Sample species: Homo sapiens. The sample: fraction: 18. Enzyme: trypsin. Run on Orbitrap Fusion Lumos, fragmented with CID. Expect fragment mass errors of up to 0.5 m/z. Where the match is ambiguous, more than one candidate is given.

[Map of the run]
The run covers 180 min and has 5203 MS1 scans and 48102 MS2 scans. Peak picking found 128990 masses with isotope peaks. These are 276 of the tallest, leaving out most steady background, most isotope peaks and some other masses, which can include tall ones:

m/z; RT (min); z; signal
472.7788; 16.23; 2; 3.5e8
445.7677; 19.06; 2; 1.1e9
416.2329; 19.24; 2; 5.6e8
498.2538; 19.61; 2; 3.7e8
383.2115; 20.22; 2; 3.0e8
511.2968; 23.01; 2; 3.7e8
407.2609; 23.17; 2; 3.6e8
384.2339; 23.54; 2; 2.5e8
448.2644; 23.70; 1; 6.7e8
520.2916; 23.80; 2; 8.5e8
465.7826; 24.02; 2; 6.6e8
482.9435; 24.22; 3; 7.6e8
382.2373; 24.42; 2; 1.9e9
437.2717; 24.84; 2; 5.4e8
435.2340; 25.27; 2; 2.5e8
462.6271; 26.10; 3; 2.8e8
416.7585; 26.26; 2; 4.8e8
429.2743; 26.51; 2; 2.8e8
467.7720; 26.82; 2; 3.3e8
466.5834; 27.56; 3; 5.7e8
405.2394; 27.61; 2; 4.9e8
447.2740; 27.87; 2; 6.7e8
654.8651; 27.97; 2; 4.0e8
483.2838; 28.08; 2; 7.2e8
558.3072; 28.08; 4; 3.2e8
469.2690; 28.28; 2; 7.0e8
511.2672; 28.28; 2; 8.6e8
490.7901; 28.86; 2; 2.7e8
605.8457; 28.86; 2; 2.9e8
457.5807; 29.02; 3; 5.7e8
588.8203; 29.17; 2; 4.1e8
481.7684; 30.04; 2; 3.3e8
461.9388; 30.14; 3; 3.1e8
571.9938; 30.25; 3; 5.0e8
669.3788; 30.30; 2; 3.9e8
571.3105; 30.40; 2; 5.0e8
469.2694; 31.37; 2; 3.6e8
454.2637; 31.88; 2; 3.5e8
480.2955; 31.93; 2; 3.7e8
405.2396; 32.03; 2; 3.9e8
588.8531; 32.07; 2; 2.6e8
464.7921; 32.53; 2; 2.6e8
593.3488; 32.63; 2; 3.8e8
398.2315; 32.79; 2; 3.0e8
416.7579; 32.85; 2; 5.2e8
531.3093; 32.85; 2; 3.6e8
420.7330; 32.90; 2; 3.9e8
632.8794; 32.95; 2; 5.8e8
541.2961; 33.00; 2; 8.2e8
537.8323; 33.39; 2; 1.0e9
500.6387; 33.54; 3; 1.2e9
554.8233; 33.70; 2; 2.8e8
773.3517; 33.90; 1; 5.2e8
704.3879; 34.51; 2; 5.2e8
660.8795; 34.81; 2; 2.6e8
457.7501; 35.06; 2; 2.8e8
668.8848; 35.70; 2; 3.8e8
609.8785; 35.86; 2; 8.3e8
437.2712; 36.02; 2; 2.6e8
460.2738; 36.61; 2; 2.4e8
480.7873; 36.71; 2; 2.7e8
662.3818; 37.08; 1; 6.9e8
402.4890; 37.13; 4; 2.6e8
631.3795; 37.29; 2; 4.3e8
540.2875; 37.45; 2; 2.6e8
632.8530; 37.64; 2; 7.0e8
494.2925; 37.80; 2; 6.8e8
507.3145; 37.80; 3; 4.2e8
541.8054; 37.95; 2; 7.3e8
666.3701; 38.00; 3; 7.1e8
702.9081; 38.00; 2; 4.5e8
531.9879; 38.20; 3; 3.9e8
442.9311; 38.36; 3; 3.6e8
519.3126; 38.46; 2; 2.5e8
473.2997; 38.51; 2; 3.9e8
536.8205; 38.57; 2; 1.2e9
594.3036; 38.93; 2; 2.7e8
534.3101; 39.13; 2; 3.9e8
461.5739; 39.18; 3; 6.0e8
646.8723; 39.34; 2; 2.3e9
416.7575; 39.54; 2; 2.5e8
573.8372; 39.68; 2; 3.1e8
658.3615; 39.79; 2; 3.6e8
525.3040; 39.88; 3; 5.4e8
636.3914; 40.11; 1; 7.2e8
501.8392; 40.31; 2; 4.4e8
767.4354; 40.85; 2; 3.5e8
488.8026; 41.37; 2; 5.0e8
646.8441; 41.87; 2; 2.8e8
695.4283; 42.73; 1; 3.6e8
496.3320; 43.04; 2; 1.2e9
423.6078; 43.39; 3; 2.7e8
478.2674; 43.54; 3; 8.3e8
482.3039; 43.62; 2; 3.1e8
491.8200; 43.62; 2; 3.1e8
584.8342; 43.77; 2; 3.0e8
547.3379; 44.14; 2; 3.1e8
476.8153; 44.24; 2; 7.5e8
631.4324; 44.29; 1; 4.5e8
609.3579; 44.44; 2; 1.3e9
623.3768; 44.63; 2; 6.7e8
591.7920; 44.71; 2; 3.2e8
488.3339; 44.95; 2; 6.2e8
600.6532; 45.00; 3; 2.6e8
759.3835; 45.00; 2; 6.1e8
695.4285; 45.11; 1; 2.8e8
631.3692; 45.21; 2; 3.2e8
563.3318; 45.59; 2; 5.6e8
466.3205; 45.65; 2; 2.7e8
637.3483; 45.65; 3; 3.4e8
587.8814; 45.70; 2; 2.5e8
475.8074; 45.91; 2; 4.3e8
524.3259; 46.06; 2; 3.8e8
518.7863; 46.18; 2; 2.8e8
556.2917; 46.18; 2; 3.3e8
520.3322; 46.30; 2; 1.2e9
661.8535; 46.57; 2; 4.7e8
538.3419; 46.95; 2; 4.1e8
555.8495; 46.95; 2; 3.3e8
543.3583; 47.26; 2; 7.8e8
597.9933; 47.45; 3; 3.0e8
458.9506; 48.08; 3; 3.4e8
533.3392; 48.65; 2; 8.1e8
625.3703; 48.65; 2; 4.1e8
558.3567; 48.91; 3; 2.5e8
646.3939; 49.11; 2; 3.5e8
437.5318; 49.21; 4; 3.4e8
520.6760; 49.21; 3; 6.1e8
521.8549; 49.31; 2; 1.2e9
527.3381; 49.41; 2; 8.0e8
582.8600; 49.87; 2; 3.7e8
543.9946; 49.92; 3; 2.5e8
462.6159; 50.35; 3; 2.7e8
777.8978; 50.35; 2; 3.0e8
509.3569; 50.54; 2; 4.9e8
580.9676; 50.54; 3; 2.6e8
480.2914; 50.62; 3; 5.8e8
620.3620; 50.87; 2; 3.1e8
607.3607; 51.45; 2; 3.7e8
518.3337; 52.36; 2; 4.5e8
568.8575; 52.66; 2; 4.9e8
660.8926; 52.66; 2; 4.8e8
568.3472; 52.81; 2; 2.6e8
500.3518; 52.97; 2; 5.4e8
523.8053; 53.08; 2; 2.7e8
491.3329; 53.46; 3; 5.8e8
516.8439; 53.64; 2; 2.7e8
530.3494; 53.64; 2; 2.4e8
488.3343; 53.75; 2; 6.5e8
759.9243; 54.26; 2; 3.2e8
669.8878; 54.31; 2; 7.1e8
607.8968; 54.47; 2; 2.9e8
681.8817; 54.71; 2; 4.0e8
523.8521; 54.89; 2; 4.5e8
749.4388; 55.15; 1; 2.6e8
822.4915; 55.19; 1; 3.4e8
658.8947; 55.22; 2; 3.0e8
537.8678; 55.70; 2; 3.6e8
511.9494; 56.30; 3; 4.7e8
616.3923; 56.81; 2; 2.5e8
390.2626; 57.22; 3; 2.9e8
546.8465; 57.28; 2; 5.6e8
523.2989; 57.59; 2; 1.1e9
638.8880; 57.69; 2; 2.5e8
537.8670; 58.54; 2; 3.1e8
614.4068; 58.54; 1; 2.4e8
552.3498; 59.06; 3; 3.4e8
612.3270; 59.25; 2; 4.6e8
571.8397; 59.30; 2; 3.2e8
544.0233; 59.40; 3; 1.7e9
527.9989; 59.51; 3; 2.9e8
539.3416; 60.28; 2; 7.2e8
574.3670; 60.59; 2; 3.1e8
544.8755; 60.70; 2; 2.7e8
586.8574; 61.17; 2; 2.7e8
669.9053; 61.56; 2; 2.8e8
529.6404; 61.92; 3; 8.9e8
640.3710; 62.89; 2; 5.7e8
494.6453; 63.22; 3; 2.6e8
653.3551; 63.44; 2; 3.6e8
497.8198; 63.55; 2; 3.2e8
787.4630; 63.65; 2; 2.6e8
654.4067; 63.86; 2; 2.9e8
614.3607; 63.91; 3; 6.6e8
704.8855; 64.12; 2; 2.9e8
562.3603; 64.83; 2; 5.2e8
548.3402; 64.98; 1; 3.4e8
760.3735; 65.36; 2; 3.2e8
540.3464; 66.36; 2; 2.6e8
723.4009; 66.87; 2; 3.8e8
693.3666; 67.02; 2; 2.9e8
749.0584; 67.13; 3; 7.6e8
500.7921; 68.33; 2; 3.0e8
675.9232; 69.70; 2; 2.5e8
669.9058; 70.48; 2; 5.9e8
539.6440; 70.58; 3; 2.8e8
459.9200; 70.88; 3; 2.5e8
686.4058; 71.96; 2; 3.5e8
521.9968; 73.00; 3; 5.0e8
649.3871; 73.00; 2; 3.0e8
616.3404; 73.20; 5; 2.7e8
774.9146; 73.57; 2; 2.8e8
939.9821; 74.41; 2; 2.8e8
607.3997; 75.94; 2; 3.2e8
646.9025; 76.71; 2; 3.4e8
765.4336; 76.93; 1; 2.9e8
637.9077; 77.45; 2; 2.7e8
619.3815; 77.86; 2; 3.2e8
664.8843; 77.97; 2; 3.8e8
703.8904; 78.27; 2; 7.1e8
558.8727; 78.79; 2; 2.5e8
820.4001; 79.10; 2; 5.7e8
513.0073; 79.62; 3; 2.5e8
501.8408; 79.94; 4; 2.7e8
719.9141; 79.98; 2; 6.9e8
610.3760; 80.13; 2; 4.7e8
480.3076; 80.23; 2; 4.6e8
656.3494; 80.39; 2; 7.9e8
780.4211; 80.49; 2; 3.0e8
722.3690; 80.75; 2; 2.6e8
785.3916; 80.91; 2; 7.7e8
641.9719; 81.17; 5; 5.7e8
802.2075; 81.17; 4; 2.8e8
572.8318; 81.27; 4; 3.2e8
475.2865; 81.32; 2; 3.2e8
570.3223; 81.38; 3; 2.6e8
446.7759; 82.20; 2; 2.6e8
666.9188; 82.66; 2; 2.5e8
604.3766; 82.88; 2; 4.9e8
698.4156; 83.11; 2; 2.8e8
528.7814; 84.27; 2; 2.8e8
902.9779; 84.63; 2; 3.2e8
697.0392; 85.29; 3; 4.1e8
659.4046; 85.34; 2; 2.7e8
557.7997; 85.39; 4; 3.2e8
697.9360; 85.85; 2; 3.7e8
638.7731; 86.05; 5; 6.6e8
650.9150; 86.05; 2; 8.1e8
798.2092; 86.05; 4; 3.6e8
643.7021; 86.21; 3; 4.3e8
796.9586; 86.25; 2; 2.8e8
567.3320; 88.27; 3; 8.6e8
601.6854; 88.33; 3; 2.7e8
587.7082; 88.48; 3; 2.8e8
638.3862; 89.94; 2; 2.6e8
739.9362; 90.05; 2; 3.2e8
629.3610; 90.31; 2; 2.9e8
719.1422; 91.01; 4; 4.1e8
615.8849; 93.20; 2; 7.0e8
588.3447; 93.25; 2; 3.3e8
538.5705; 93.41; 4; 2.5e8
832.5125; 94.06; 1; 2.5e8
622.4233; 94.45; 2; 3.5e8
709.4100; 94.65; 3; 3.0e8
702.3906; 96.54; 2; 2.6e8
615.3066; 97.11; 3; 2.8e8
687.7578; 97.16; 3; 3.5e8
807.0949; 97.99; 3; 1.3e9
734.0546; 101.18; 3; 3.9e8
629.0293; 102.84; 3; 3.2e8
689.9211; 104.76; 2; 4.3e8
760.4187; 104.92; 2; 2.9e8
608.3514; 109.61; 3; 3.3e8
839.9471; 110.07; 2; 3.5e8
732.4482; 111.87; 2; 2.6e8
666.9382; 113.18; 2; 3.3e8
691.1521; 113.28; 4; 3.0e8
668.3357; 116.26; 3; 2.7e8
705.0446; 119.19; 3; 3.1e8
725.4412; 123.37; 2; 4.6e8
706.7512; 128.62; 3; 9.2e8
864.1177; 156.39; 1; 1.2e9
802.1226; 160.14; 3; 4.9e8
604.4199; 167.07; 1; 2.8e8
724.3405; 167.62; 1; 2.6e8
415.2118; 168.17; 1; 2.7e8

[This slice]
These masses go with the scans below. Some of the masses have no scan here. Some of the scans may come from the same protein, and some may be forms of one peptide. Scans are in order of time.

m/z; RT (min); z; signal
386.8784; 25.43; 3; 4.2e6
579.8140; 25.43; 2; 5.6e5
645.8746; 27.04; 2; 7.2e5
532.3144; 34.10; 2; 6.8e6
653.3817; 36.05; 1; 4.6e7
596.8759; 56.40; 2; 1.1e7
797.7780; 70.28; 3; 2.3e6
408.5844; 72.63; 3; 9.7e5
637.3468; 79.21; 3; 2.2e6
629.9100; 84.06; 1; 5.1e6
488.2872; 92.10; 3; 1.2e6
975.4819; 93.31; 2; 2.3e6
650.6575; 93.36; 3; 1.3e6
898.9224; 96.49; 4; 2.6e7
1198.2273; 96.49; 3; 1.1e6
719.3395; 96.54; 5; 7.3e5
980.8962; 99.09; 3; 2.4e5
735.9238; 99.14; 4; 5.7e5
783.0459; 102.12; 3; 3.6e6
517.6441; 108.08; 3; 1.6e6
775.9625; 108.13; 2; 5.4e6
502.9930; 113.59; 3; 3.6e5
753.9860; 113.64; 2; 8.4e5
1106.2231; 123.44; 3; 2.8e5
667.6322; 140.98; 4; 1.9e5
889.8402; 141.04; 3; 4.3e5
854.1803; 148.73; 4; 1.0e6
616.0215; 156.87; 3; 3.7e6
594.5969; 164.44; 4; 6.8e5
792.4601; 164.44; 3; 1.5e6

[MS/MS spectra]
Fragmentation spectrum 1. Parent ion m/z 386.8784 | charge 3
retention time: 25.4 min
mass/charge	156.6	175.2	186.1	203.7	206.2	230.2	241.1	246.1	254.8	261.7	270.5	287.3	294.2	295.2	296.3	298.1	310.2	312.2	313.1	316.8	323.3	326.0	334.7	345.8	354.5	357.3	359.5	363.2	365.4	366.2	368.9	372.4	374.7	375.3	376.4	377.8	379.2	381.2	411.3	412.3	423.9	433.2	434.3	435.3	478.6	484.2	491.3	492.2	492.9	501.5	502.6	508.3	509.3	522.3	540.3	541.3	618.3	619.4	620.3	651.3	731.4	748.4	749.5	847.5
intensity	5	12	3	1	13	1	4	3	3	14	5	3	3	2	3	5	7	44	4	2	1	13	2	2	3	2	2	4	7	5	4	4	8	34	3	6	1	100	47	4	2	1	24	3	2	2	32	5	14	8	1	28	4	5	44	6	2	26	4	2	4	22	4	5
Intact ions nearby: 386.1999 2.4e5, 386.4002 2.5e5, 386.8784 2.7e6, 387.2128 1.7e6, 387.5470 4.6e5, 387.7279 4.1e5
Proposed peptides:
- (tmt)-GFGQEVHR | 0.99
Peak identities: 156.6 y_2++, 175.2 y_1, 206.2 y_3++, 261.7 y_4-H2O++, 287.3 b_1, 294.2 y_2-H2O, 310.2 b_4++, 312.2 y_2, 326.0 y_5-H2O++, 363.2 y_6++, 374.7 b_5++, 381.2 prec-H2O+++, 411.3 y_3, 412.3 y_3 iso1, 434.3 b_2, 435.3 b_2 iso1, 491.3 b_3, 492.2 b_3 iso1, 492.9 b_7++, 522.3 y_4-H2O, 540.3 y_4, 541.3 y_4 iso1, 619.4 b_4, 620.3 b_4 iso1, 731.4 b_5-NH3, 748.4 b_5, 749.5 b_5 iso1, 847.5 b_6

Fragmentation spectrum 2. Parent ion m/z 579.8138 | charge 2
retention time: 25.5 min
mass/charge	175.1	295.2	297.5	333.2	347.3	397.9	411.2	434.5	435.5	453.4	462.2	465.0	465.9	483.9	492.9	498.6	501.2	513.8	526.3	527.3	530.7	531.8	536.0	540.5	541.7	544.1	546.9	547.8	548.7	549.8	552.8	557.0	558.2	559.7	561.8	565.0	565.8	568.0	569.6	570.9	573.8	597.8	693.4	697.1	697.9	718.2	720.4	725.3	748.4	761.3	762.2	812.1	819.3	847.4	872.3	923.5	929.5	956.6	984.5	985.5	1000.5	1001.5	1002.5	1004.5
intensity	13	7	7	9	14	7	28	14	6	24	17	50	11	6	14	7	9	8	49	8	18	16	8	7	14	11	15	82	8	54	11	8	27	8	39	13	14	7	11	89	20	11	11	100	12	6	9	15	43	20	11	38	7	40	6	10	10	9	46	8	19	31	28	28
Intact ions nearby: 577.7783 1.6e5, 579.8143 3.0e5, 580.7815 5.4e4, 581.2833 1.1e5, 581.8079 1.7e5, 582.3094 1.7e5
The same neutral mass as scan 1, at another charge and at about the same time. Shared peaks include scan 1's b_5, b_6, b_7++, y_1 and y_3.
Proposed peptides:
- (tmt)-GFGQEVHR | 0.98
Peak identities: 175.1 y_1, 295.2 y_2-NH3, 411.2 y_3, 492.9 b_7++, 570.9 prec-H2O++, 720.4 a_5, 725.3 y_6, 748.4 b_5, 847.4 b_6, 872.3 y_7, 984.5 b_7, 985.5 b_7 iso1

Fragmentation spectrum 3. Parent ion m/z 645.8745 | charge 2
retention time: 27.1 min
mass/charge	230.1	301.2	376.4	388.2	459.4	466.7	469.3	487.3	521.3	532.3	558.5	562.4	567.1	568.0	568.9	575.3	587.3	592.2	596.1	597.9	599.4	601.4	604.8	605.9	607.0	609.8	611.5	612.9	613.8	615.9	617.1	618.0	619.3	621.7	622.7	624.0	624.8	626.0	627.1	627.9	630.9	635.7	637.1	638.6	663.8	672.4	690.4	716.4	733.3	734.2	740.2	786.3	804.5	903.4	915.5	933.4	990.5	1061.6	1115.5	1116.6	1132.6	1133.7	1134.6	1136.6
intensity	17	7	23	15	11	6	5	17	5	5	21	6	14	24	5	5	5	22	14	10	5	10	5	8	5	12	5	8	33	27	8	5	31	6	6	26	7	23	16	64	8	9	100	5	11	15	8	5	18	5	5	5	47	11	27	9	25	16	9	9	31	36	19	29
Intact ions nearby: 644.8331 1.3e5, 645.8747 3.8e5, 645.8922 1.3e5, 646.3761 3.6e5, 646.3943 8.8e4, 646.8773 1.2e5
Proposed peptides:
- (tmt)-ASVANGGEK(tmt) | 0.99
Peak identities: 301.2 b_1, 376.4 y_1, 388.2 b_2, 459.4 a_3, 469.3 b_3-H2O, 487.3 b_3, 558.5 b_4, 562.4 y_3, 601.4 y_4-H2O, 619.3 y_4, 637.1 prec-H2O++, 672.4 b_5, 716.4 y_5-NH3, 733.3 y_5, 734.2 y_5 iso1, 804.5 y_6, 903.4 y_7, 915.5 b_8, 990.5 y_8

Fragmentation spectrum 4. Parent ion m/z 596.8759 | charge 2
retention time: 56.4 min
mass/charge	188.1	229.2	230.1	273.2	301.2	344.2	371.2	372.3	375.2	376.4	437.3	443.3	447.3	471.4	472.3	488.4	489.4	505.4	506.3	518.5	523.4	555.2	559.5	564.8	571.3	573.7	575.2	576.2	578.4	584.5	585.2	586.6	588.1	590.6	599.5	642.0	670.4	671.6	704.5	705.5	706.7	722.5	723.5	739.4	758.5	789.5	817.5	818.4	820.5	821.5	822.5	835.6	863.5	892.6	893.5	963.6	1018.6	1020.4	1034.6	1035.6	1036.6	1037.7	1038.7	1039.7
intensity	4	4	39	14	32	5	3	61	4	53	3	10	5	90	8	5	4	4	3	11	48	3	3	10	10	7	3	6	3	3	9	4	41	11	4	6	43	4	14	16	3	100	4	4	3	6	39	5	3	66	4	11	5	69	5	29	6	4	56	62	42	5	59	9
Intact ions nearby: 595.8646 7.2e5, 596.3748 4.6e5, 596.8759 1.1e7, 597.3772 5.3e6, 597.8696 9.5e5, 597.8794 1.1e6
Proposed peptides:
- (tmt)-AAVQAFK(tmt) | 0.99
Peak identities: 273.2 a_1, 301.2 b_1, 344.2 a_2, 372.3 b_2, 376.4 y_1, 443.3 a_3, 471.4 b_3, 472.3 b_3 iso1, 505.4 y_2-H2O, 523.4 y_2, 588.1 prec-H2O++, 599.5 b_4, 670.4 b_5, 671.6 b_5 iso1, 704.5 y_4-H2O, 705.5 y_4-NH3, 706.7 y_4-NH3 iso1, 722.5 y_4, 723.5 y_4 iso1, 789.5 a_6, 817.5 b_6, 818.4 b_6 iso1, 821.5 y_5, 822.5 y_5 iso1, 892.6 y_6, 893.5 y_6 iso1

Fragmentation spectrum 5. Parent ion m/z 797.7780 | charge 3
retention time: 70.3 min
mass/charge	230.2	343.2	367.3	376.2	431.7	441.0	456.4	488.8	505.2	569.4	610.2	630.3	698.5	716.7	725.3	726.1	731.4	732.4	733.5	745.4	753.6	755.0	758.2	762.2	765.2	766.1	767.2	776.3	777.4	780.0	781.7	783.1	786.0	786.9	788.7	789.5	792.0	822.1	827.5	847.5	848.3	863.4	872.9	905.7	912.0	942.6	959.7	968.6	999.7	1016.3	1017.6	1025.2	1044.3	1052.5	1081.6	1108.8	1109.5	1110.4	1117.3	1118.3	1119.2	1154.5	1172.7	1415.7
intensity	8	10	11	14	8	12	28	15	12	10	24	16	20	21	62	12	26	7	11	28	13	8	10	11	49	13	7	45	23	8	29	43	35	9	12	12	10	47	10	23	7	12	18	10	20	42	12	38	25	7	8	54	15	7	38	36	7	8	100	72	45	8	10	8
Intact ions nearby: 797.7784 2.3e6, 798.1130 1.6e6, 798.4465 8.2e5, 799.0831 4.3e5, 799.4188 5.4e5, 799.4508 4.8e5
Proposed peptides:
- (tmt)-LIIEEDTENENEK(tmt)K(tmt) | 0.99
Peak identities: 343.2 b_1, 367.3 y_2++, 376.2 y_1, 431.7 y_3++, 456.4 b_2, 488.8 y_4++, 569.4 b_3, 698.5 b_4, 716.7 y_8-H2O++ or y_2-NH3, 725.3 y_8++, 733.5 y_2, 765.2 b_11++, 783.1 y_9++, 792.0 prec-H2O+++, 827.5 b_5, 847.5 y_10++, 912.0 y_11++, 942.6 b_6, 959.7 y_4-NH3 or y_12-H2O++, 968.6 y_12++, 999.7 b_13-H2O++, 1016.3 y_13-H2O++, 1025.2 y_13++, 1154.5 b_8-H2O, 1172.7 b_8, 1415.7 b_10

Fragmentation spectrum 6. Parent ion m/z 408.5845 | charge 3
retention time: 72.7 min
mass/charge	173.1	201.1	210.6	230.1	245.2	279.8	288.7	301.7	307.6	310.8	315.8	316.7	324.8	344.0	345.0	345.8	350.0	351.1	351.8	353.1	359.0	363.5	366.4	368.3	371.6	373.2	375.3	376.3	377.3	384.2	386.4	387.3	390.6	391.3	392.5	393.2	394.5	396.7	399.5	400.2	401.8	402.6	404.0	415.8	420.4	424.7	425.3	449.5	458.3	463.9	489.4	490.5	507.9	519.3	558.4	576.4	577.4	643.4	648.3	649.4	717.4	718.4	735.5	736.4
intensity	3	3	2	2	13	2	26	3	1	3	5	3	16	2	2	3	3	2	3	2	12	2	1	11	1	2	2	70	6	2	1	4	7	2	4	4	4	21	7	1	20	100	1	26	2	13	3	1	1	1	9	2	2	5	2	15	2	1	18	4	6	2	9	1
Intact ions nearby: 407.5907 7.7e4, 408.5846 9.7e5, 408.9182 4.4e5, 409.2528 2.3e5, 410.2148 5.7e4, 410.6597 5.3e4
Proposed peptides:
- (tmt)-DGSVFLK(tmt) | 0.50
- (tmt)-DGSVFIK(tmt) | 0.10
Peak identities for the first candidate: 245.2 y_2++ or b_3++, 368.3 y_4++ or b_5++, 376.3 y_1, 377.3 y_1 iso1, 384.2 b_2-H2O, 402.6 prec-H2O+++, 415.8 b_6-H2O++, 424.7 b_6++, 489.4 y_2, 490.5 y_2 iso1, 735.5 b_5 or y_4

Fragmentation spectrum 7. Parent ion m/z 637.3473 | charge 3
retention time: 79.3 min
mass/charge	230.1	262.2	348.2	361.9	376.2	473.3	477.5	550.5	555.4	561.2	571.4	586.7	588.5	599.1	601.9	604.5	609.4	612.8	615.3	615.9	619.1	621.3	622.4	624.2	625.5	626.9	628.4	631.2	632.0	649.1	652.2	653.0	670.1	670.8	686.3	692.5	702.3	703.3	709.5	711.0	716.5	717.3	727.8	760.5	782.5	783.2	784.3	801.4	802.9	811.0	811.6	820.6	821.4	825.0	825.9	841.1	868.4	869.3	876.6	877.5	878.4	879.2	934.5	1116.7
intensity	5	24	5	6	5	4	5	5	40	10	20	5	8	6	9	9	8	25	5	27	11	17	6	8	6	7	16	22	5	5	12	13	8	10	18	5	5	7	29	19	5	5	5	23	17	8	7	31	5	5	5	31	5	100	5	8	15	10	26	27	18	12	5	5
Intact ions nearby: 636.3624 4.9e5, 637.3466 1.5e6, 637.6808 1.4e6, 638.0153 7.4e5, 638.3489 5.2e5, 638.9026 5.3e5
Proposed peptides:
- (tmt)-LLDDDK(tmt)DFVESR | 0.99
Peak identities: 262.2 y_2, 473.3 y_4-NH3, 555.4 y_7++, 571.4 b_3, 612.8 y_8++, 628.4 b_7-H2O++, 670.8 y_9++, 686.3 b_4, 711.0 b_8++, 727.8 y_10++, 760.5 b_9++, 801.4 b_5, 825.0 b_10++, 868.4 b_11++

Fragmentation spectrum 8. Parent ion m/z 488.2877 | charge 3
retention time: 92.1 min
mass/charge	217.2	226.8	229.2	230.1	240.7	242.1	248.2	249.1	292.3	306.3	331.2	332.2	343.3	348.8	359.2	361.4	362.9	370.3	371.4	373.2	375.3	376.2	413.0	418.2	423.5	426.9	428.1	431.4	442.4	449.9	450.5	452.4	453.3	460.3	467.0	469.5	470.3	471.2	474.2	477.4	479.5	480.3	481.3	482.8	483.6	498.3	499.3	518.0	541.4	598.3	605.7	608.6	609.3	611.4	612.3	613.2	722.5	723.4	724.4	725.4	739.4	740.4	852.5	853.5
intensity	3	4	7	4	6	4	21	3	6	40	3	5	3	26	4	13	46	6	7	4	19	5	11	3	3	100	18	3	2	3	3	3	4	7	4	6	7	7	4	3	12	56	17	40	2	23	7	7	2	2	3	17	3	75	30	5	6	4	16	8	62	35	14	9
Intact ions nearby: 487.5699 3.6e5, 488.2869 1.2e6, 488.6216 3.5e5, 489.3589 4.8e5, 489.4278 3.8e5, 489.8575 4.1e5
Proposed peptides:
- (tmt)-LHASTIWHLR | 0.65
Peak identities: 306.3 y_4++, 343.3 b_1, 361.4 b_5-H2O++, 362.9 y_5++, 370.3 b_5++, 413.0 y_6++, 426.9 b_6++, 452.4 a_2, 480.3 b_2, 481.3 b_2 iso1, 611.4 y_4, 612.3 y_4 iso1, 724.4 y_5, 725.4 y_5 iso1, 739.4 b_5, 740.4 b_5 iso1, 852.5 b_6, 853.5 b_6 iso1

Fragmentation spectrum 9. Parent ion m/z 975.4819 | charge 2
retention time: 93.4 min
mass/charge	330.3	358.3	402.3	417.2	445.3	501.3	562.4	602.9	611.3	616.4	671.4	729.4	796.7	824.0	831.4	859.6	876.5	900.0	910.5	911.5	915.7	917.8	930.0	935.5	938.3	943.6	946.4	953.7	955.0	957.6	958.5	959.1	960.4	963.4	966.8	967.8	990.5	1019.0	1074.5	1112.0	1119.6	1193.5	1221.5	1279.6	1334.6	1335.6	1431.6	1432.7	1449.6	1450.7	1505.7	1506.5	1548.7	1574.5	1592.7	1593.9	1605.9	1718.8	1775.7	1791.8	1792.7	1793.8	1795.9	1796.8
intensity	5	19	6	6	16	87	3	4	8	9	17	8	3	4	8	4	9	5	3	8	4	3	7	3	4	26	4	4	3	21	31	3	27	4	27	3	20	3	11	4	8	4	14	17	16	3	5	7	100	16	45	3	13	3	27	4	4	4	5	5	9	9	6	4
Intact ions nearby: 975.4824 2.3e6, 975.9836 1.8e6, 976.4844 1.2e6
Proposed peptides:
- (tmt)-QSPEC(cam)ENFLDVGLGR | 0.99
Peak identities: 330.3 a_1, 358.3 b_1, 402.3 y_4, 417.2 a_2, 445.3 b_2, 501.3 y_5, 616.4 y_6, 671.4 b_4, 729.4 y_7, 831.4 b_5, 859.6 y_8-NH3, 876.5 y_8, 960.4 b_6, 966.8 prec-H2O++, 990.5 y_9, 1074.5 b_7, 1119.6 y_10, 1193.5 a_8, 1221.5 b_8, 1279.6 y_11, 1334.6 b_9, 1335.6 b_9 iso1, 1431.6 b_10-H2O, 1432.7 b_10-NH3, 1449.6 b_10, 1450.7 b_10 iso1, 1505.7 y_13, 1506.5 y_13 iso1, 1548.7 b_11, 1592.7 y_14, 1593.9 y_14 iso1, 1718.8 b_13, 1775.7 b_14

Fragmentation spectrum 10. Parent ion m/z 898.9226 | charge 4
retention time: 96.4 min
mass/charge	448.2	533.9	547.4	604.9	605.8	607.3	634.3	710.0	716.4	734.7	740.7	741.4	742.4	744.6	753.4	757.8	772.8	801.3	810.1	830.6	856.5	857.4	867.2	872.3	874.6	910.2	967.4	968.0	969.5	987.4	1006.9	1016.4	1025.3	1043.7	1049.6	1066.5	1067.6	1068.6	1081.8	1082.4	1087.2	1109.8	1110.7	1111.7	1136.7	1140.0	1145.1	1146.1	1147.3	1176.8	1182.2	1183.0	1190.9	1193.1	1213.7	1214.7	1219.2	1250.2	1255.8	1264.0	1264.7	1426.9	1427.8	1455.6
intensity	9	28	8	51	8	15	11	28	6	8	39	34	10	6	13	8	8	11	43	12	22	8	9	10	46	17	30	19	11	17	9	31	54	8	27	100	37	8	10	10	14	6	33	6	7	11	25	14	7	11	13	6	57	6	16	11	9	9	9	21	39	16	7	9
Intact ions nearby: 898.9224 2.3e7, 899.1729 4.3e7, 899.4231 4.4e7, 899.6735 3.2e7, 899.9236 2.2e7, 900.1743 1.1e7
Proposed peptides:
- (tmt)-C(cam)EDC(cam)GK(tmt)PLSIEADDNGC(cam)FPLDGHVLC(cam)R | 0.99
Peak identities: 448.2 y_3, 533.9 y_9++, 547.4 y_4, 604.9 b_6++, 607.3 y_10++, 634.3 b_3, 710.0 b_8++, 741.4 y_6, 742.4 y_6 iso1, 753.4 b_9++, 772.8 y_13++, 810.1 b_10++, 830.6 y_14++, 856.5 y_7, 857.4 y_7 iso1, 874.6 b_11++, 910.2 b_12++, 967.4 b_13++, 969.5 y_8, 987.4 y_24+++, 1025.3 b_14++, 1049.6 y_9-NH3 or b_24+++, 1066.5 y_9, 1067.6 y_9 iso1, 1082.4 b_15++, 1087.2 b_25+++, 1110.7 b_16++, 1190.9 b_17++, 1193.1 y_21++, 1213.7 y_10, 1214.7 y_10 iso1, 1264.0 b_18++, 1426.9 b_21++, 1455.6 b_22++

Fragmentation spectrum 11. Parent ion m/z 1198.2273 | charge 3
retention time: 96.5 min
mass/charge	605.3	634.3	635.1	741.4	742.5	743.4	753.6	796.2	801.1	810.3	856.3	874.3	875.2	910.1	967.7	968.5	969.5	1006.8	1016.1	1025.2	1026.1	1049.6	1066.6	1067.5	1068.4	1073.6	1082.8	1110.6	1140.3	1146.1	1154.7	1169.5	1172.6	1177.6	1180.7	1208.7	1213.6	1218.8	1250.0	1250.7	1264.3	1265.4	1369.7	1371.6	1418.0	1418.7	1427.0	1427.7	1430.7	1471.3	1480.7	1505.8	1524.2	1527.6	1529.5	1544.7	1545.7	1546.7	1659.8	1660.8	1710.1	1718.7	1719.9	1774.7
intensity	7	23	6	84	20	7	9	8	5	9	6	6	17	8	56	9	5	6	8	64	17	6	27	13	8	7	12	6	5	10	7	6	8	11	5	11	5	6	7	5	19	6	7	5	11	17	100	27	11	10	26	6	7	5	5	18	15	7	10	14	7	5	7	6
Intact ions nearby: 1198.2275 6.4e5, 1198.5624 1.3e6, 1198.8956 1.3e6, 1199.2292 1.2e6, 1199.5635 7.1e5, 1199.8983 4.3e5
The same neutral mass as scan 10, at another charge and at about the same time. Recurring here: that scan's b_14++, b_16++, b_18++, b_21++, y_6, y_7, y_9 and y_10.
Proposed peptides:
- (tmt)-C(cam)EDC(cam)GK(tmt)PLSIEADDNGC(cam)FPLDGHVLC(cam)R | 0.99
Peak identities: 634.3 b_3, 635.1 b_3 iso1, 741.4 y_6, 742.5 y_6 iso1, 753.6 b_9++, 810.3 b_10++, 856.3 y_7, 910.1 b_12++, 967.7 b_13++, 1025.2 b_14++, 1049.6 y_9-NH3, 1066.6 y_9, 1067.5 y_9 iso1, 1110.6 b_16++, 1208.7 b_6, 1213.6 y_10, 1264.3 b_18++, 1371.6 y_22++, 1418.7 b_8, 1427.0 b_21++, 1430.7 y_12, 1471.3 y_24-H2O++, 1505.8 b_9, 1544.7 y_13, 1545.7 y_13 iso1, 1659.8 y_14, 1710.1 b_26++, 1719.9 a_11, 1774.7 y_15

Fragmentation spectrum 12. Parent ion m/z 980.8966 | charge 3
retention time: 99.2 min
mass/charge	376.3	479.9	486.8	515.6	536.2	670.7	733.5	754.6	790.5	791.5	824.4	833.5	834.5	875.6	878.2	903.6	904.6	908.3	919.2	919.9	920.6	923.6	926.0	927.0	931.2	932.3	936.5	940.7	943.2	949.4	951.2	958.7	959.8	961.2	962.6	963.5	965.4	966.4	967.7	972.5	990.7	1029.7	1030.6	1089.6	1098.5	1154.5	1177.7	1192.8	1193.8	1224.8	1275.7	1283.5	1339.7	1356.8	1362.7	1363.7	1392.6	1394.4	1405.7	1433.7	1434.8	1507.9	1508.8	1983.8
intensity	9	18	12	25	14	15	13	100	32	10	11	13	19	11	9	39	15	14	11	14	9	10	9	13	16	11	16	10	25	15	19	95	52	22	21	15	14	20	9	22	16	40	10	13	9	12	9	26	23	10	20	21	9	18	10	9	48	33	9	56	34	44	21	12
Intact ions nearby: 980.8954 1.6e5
Proposed peptides:
- (ac)-AAPRPSPAISVSVSAPAFYAPQK(tmt)K(tmt) | 0.99
Peak identities: 376.3 y_1, 479.9 y_4++, 515.6 y_5++, 670.7 y_7++, 733.5 y_2, 754.6 y_9++, 790.5 b_8, 791.5 b_8 iso1, 833.5 y_11++, 903.6 b_9, 904.6 b_9 iso1, 919.9 y_22+++, 927.0 y_13++, 940.7 y_4-H2O, 958.7 y_4, 959.8 y_4 iso1, 972.5 b_10-H2O, 990.7 b_10, 1029.7 y_5, 1030.6 y_5 iso1, 1089.6 b_11, 1192.8 y_6, 1193.8 y_6 iso1, 1275.7 b_13, 1283.5 b_23++, 1339.7 y_7, 1362.7 b_14, 1363.7 b_14 iso1, 1433.7 b_15, 1434.8 b_15 iso1, 1507.9 y_9, 1508.8 y_9 iso1

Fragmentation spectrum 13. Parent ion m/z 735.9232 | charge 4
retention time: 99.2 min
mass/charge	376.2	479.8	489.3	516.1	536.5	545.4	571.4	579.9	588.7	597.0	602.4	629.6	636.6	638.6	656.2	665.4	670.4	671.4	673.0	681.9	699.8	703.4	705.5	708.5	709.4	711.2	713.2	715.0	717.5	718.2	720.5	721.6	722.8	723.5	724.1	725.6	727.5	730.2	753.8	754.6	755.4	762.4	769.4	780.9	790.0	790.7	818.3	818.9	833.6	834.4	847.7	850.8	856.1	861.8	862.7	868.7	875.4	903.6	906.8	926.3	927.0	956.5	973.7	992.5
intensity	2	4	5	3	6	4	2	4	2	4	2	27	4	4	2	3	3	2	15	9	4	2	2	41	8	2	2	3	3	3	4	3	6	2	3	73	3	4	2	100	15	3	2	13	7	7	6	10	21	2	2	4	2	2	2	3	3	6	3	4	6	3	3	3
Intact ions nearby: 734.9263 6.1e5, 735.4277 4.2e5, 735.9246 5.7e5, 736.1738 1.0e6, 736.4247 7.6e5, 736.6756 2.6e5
The same neutral mass as scan 12, at another charge and at about the same time. The peaks in common include scan 12's b_9, y_9++ and y_11++.
Proposed peptides:
- (ac)-AAPRPSPAISVSVSAPAFYAPQK(tmt)K(tmt) | 0.99
Peak identities: 629.6 b_13-H2O++, 673.0 b_14-H2O++, 681.9 b_14++, 708.5 b_15-H2O++, 754.6 y_9++, 833.6 y_11++, 903.6 b_9

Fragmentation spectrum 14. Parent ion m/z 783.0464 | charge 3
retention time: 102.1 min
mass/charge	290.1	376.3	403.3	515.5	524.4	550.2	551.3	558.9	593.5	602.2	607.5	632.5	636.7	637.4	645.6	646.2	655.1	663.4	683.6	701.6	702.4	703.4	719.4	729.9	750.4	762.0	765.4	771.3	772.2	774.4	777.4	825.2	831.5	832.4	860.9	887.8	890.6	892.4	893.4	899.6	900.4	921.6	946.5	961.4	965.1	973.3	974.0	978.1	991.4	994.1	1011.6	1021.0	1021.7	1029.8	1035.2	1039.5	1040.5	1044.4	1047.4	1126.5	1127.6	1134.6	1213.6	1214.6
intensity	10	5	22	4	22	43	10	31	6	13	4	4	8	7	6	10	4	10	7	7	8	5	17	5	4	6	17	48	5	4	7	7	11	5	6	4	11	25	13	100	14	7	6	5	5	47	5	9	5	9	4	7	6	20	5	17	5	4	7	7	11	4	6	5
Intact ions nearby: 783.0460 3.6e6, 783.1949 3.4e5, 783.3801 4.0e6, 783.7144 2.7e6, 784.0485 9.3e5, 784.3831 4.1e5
Proposed peptides:
- (tmt)-VSSQAEDTSSSFDNLFIDR | 0.99
Peak identities: 290.1 y_2, 403.3 y_3, 524.4 b_8++, 550.2 y_4, 551.3 y_4 iso1, 558.9 b_9-H2O++, 602.2 b_10-H2O++, 607.5 y_10++, 663.4 y_5, 702.4 b_5, 719.4 b_12-H2O++, 831.5 b_6, 832.4 b_6 iso1, 890.6 b_15-H2O++, 892.4 y_7, 893.4 y_7 iso1, 899.6 b_15++, 946.5 b_7, 973.3 b_16++, 1029.8 b_17++, 1039.5 y_8, 1040.5 y_8 iso1, 1047.4 b_8, 1126.5 y_9, 1134.6 b_9, 1213.6 y_10, 1214.6 y_10 iso1

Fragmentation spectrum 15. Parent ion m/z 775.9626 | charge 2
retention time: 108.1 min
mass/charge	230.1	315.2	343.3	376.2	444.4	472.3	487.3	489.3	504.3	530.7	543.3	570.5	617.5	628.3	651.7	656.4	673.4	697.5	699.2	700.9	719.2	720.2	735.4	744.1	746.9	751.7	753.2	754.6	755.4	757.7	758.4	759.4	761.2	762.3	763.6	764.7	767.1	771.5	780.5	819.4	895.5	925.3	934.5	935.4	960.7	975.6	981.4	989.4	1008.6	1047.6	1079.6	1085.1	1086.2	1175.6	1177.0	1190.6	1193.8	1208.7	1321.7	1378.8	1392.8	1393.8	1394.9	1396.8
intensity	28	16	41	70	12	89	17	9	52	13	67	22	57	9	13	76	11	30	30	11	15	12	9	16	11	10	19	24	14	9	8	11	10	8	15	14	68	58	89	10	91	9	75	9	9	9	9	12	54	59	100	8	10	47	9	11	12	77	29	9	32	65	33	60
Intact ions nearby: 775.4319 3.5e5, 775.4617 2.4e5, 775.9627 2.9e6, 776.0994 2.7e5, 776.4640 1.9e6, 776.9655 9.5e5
Proposed peptides:
- (tmt)-LEALDYLQK(tmt) | 0.99
Peak identities: 315.2 a_1, 343.3 b_1, 376.2 y_1, 444.4 a_2, 472.3 b_2, 487.3 y_2-NH3, 504.3 y_2, 543.3 b_3, 617.5 y_3, 656.4 b_4, 767.1 prec-H2O++, 771.5 b_5, 780.5 y_4, 895.5 y_5, 934.5 b_6, 935.4 b_6 iso1, 1008.6 y_6, 1047.6 b_7, 1079.6 y_7, 1175.6 b_8, 1190.6 y_8-H2O, 1208.7 y_8

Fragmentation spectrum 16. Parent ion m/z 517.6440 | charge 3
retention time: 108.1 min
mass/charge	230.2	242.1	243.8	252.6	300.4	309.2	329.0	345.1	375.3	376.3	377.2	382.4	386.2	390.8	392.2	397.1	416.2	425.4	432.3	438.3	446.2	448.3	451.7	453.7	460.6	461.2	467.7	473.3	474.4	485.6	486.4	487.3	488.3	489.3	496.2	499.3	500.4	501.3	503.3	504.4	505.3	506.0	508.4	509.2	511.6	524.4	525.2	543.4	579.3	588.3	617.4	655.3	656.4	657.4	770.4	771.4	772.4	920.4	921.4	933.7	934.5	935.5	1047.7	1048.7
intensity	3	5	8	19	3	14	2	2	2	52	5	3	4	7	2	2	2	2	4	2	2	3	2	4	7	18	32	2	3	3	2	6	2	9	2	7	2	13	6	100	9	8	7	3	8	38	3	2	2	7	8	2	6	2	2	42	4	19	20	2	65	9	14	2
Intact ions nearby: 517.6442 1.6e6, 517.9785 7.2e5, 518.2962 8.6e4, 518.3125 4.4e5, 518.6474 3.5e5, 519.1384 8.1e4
Same neutral mass as scan 15, at another charge and at about the same time. Shared peaks include scan 15's b_3, b_4, b_5, b_6, b_7, y_1, y_2 and y_3.
Proposed peptides:
- (tmt)-LEALDYLQK(tmt) | 0.99
Peak identities: 252.6 y_2++, 309.2 y_3++, 376.3 y_1, 377.2 y_1 iso1, 386.2 b_5++, 390.8 y_4++, 448.3 y_5++, 467.7 b_6++, 487.3 y_2-NH3, 488.3 y_2-NH3 iso1, 504.4 y_2, 505.3 y_2 iso1, 511.6 prec-H2O+++, 524.4 b_7++, 543.4 b_3, 579.3 b_8-H2O++, 588.3 b_8++, 617.4 y_3, 656.4 b_4, 657.4 b_4 iso1, 771.4 b_5, 772.4 b_5 iso1, 934.5 b_6, 935.5 b_6 iso1, 1047.7 b_7, 1048.7 b_7 iso1

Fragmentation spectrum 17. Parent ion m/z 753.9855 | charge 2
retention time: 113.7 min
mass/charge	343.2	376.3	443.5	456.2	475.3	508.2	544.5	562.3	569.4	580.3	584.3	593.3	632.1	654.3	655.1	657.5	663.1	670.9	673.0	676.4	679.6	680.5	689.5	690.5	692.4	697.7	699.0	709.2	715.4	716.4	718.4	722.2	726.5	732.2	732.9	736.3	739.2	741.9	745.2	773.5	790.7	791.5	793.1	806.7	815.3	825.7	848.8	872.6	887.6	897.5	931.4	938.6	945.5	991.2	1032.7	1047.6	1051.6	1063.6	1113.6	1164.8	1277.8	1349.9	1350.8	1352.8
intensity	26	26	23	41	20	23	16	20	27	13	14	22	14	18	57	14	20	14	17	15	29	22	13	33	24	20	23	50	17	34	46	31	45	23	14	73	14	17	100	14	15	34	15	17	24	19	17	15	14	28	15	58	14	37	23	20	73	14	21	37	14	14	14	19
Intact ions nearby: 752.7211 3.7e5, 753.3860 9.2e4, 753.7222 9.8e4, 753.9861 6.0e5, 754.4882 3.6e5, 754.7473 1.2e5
Proposed peptides:
- (tmt)-LIIFTQSVK(tmt) | 0.99
Peak identities: 343.2 b_1, 376.3 y_1, 456.2 b_2, 475.3 y_2, 562.3 y_3, 569.4 b_3, 690.5 y_4, 716.4 b_4, 745.2 prec-H2O++, 773.5 y_5-H2O, 791.5 y_5, 938.6 y_6, 945.5 b_6, 1032.7 b_7, 1051.6 y_7, 1113.6 b_8-H2O, 1164.8 y_8

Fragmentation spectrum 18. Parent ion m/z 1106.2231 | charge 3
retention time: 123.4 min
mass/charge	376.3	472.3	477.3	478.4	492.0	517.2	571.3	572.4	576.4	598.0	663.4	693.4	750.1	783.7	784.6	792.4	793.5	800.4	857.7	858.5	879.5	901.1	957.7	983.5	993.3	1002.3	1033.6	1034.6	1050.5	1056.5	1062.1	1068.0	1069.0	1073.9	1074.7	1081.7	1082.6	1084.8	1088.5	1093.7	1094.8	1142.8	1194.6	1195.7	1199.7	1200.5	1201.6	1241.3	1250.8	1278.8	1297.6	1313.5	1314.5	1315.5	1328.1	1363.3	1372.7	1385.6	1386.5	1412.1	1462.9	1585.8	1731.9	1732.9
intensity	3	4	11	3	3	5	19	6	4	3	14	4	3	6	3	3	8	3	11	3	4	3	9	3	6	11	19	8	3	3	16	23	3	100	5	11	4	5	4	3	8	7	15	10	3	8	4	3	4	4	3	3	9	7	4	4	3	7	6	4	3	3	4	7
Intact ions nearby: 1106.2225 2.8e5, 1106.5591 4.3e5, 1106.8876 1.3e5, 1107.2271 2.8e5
Proposed peptides:
- (tmt)-ELVPDQAVISDSTFSLANS(ph)PGSESVTK(tmt) | 0.98
Peak identities: 376.3 y_1, 472.3 b_2, 477.3 y_2, 478.4 y_2 iso1, 517.2 y_8++, 571.3 b_3, 572.4 b_3 iso1, 576.4 y_3, 663.4 y_4, 693.4 y_11++, 792.4 y_5, 857.7 b_14-H2O++ or y_14-H2O++, 879.5 y_6, 957.7 b_16-H2O++, 1002.3 b_17++, 1033.6 y_8, 1034.6 y_8 iso1, 1062.1 y_18++, 1073.9 prec-H3PO4+++, 1081.7 b_8, 1082.6 b_8 iso1, 1093.7 b_19-H3PO4++, 1194.6 b_9, 1195.7 b_9 iso1, 1200.5 y_9, 1201.6 y_9 iso1, 1278.8 b_23-H3PO4++, 1297.6 y_10-NH3, 1314.5 y_10, 1315.5 y_10 iso1, 1385.6 y_11, 1386.5 y_11 iso1, 1585.8 y_13, 1731.9 b_14, 1732.9 y_14

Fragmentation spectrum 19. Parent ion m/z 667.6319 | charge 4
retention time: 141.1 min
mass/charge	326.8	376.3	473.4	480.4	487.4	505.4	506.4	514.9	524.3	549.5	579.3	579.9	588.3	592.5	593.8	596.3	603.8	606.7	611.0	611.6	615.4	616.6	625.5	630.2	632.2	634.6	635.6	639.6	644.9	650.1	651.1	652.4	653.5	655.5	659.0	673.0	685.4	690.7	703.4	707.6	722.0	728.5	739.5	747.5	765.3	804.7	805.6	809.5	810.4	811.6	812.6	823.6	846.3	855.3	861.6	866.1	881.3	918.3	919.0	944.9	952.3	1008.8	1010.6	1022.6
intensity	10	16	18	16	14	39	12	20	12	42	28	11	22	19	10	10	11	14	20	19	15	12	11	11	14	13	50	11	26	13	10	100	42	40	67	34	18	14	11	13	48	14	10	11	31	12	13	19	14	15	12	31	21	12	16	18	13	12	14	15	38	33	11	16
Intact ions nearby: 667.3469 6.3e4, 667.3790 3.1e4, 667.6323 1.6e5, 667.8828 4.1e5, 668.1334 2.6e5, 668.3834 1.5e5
Proposed peptides:
- (tmt)-LSSAEELSEIK(tmt)EQLFEK(tmt) | 0.99
Peak identities: 376.3 y_1, 505.4 y_2, 506.4 y_2 iso1, 588.3 b_4 or b_9++, 644.9 b_10++, 652.4 y_3, 653.5 y_3 iso1, 765.3 y_4, 811.6 y_9++, 823.6 b_11++, 855.3 y_10++, 952.3 b_13++, 1008.8 b_14++, 1022.6 y_6

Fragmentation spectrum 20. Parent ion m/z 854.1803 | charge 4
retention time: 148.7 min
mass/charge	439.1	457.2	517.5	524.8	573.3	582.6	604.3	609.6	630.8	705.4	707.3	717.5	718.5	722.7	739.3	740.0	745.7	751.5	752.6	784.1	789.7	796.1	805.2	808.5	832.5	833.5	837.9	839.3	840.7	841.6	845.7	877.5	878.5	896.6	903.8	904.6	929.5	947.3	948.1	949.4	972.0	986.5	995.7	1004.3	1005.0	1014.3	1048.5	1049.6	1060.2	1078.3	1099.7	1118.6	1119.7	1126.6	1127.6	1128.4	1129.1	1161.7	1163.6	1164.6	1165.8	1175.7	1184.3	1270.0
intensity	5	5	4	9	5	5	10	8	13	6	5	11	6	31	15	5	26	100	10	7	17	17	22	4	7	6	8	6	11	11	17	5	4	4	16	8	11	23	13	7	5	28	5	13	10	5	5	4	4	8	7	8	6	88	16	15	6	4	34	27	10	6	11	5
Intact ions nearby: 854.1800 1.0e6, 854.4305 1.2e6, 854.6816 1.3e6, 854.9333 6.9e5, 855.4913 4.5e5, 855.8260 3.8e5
Proposed peptides:
- (tmt)-VQFLDDTDPFNSTNFPEPSRPPLFTFR | 0.99
Peak identities: 457.2 b_2, 517.5 y_8++, 604.3 b_3, 717.5 b_4, 718.5 b_4 iso1, 722.7 y_12++, 751.5 y_19+++, 789.7 y_20+++, 796.1 y_13++, 832.5 b_5, 877.5 y_7, 903.8 y_15++ or b_14-H2O++, 929.5 b_6-H2O, 947.3 y_16++ or b_6, 1004.3 y_17++, 1048.5 b_7, 1049.6 b_7 iso1, 1163.6 b_8, 1164.6 b_8 iso1

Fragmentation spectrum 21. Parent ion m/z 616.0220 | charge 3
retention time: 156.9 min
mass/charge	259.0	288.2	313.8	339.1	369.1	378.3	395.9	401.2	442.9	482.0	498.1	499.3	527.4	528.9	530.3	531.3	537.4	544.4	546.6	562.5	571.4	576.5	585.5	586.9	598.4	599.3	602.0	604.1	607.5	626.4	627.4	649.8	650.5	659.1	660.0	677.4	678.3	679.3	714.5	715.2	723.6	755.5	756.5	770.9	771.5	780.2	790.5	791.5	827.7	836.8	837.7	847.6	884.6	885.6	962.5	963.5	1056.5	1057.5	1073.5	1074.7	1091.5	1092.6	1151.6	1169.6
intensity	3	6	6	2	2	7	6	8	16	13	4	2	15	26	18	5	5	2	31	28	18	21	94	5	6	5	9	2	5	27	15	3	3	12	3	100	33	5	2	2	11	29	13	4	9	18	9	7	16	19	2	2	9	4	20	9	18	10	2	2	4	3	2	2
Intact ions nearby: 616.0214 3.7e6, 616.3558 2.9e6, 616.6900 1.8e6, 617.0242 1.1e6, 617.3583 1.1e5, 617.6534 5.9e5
Proposed peptides:
- (tmt)-RLQAEGNATGAFLIR | 0.75
Peak identities: 288.2 y_2, 401.2 y_3, 442.9 b_6++, 482.0 y_9++, 530.3 y_4-H2O, 531.3 y_4-H2O iso1, 585.5 b_9++, 649.8 b_11++, 723.6 b_12++, 780.2 b_13++, 827.7 b_5 or b_14-H2O++, 836.8 b_14++, 884.6 b_6, 885.6 b_6 iso1, 962.5 y_9, 963.5 y_9 iso1

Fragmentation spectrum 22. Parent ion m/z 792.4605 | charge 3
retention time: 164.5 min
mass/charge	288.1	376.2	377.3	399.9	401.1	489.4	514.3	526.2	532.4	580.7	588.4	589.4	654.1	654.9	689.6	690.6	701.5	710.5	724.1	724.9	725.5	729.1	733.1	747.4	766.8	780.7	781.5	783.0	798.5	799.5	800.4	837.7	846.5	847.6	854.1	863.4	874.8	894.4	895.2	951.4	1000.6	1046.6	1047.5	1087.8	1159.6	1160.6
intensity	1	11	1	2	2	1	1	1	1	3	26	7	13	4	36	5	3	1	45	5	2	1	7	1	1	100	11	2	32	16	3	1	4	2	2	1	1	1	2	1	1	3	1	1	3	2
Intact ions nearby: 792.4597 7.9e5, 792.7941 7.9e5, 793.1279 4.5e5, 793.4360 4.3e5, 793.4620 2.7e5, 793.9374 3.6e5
Proposed peptides:
- (tmt)-LEQFVSILM(ox)ASIPLPDK(tmt) | 0.99
Peak identities: 376.2 y_1, 377.3 y_1 iso1, 580.7 b_8++, 588.4 y_3, 589.4 y_3 iso1, 654.1 b_9++, 689.6 b_10++, 701.5 y_4, 724.1 b_11-H2O++, 733.1 b_11++, 780.7 b_12-H2O++, 798.5 y_5, 799.5 y_5 iso1, 846.5 b_5, 847.6 b_5 iso1, 1046.6 b_7, 1047.5 b_7 iso1, 1159.6 b_8, 1160.6 b_8 iso1

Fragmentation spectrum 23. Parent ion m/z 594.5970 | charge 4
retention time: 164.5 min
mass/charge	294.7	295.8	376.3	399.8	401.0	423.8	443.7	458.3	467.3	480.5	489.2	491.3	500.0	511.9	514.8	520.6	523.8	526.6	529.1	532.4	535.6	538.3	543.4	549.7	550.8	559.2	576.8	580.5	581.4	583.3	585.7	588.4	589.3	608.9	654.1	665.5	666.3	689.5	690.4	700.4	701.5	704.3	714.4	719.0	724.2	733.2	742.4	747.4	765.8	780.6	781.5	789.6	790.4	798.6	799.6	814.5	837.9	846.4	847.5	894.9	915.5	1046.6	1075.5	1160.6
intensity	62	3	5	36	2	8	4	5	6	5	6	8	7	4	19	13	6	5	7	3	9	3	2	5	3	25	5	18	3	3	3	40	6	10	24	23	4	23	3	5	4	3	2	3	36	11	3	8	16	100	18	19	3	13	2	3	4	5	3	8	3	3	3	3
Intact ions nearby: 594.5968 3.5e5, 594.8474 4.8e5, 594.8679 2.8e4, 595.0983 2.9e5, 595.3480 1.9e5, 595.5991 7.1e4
Same neutral mass as scan 22, at another charge and at about the same time. Recurring here: scan 22's b_7, b_8++, b_9++, b_10++, b_11++, y_1, y_3 and y_5.
Proposed peptides:
- (tmt)-LEQFVSILM(ox)ASIPLPDK(tmt) | 0.99
Peak identities: 294.7 y_3++, 376.3 y_1, 399.8 y_5++, 423.8 b_5++, 491.3 y_2, 535.6 y_8++, 580.5 b_8++, 588.4 y_3, 589.3 y_3 iso1, 608.9 y_9++, 654.1 b_9++, 665.5 y_10++, 689.5 b_10++, 724.2 b_11-H2O++, 733.2 b_11++, 747.4 b_4, 765.8 y_12++, 780.6 b_12-H2O++, 789.6 b_12++, 798.6 y_5, 799.6 y_5 iso1, 846.4 b_5, 847.5 b_5 iso1, 915.5 b_6-H2O, 1046.6 b_7

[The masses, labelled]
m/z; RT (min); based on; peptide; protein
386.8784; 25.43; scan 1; (tmt)-GFGQEVHR; SCAF8
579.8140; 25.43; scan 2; (tmt)-GFGQEVHR; SCAF8
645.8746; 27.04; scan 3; (tmt)-ASVANGGEK(tmt); C8orf33
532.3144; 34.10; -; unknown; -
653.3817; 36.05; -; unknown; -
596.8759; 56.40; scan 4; (tmt)-AAVQAFK(tmt); SRFBP1
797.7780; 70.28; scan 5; (tmt)-LIIEEDTENENEK(tmt)K(tmt); BPTF
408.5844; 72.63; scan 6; (tmt)-DGSVFLK(tmt) (uncertain); AKAP13 (or a close relative), if the peptide is right
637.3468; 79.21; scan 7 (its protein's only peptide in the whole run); (tmt)-LLDDDK(tmt)DFVESR; AP5M1 (rests on one peptide)
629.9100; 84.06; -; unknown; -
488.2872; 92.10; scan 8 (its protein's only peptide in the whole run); (tmt)-LHASTIWHLR (uncertain); H1-9P, if the peptide is right (rests on one peptide)
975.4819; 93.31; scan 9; (tmt)-QSPEC(cam)ENFLDVGLGR; AKAP13
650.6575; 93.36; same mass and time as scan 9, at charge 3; (tmt)-QSPEC(cam)ENFLDVGLGR; AKAP13
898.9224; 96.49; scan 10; (tmt)-C(cam)EDC(cam)GK(tmt)PLSIEADDNGC(cam)FPLDGHVLC(cam)R; ZYX
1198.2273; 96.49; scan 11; (tmt)-C(cam)EDC(cam)GK(tmt)PLSIEADDNGC(cam)FPLDGHVLC(cam)R; ZYX
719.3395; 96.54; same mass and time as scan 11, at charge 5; (tmt)-C(cam)EDC(cam)GK(tmt)PLSIEADDNGC(cam)FPLDGHVLC(cam)R; ZYX
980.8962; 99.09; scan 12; (ac)-AAPRPSPAISVSVSAPAFYAPQK(tmt)K(tmt); ZYX
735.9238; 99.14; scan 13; (ac)-AAPRPSPAISVSVSAPAFYAPQK(tmt)K(tmt); ZYX
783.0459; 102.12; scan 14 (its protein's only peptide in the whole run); (tmt)-VSSQAEDTSSSFDNLFIDR; POLR2M (rests on one peptide)
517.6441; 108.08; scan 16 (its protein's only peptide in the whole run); (tmt)-LEALDYLQK(tmt); PHF20L1 (rests on one peptide)
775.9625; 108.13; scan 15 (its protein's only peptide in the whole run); (tmt)-LEALDYLQK(tmt); PHF20L1 (rests on one peptide)
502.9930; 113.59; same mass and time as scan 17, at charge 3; (tmt)-LIIFTQSVK(tmt); SACS
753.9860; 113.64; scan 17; (tmt)-LIIFTQSVK(tmt); SACS
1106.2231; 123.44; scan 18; (tmt)-ELVPDQAVISDSTFSLANS(ph)PGSESVTK(tmt); AKAP13
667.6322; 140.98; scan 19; (tmt)-LSSAEELSEIK(tmt)EQLFEK(tmt); SACS
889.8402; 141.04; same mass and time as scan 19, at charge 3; (tmt)-LSSAEELSEIK(tmt)EQLFEK(tmt); SACS
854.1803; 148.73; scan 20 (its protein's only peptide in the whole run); (tmt)-VQFLDDTDPFNSTNFPEPSRPPLFTFR; FHOD3 (rests on one peptide)
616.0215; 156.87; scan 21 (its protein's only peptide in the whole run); (tmt)-RLQAEGNATGAFLIR (uncertain); PTK6, if the peptide is right (rests on one peptide)
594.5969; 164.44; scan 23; (tmt)-LEQFVSILM(ox)ASIPLPDK(tmt); PNP
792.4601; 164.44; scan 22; (tmt)-LEQFVSILM(ox)ASIPLPDK(tmt); PNP

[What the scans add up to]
- Scans 9 and 18: 2 peptides of A-kinase anchor protein 13 (AKAP13, Q12802). These scans cover residues 772-798 and 1410-1424 of its 2813 residues. Scan 6 may belong here too.
- Scans 10, 11, 12 and 13: 2 peptides of Zyxin (ZYX, Q15942). These scans cover residues 2-25 and 537-563 of its 572 residues.
- Scans 17 and 19: 2 peptides of Sacsin (SACS, Q9NZJ4). These scans cover residues 1683-1691 and 3504-3520 of its 4579 residues.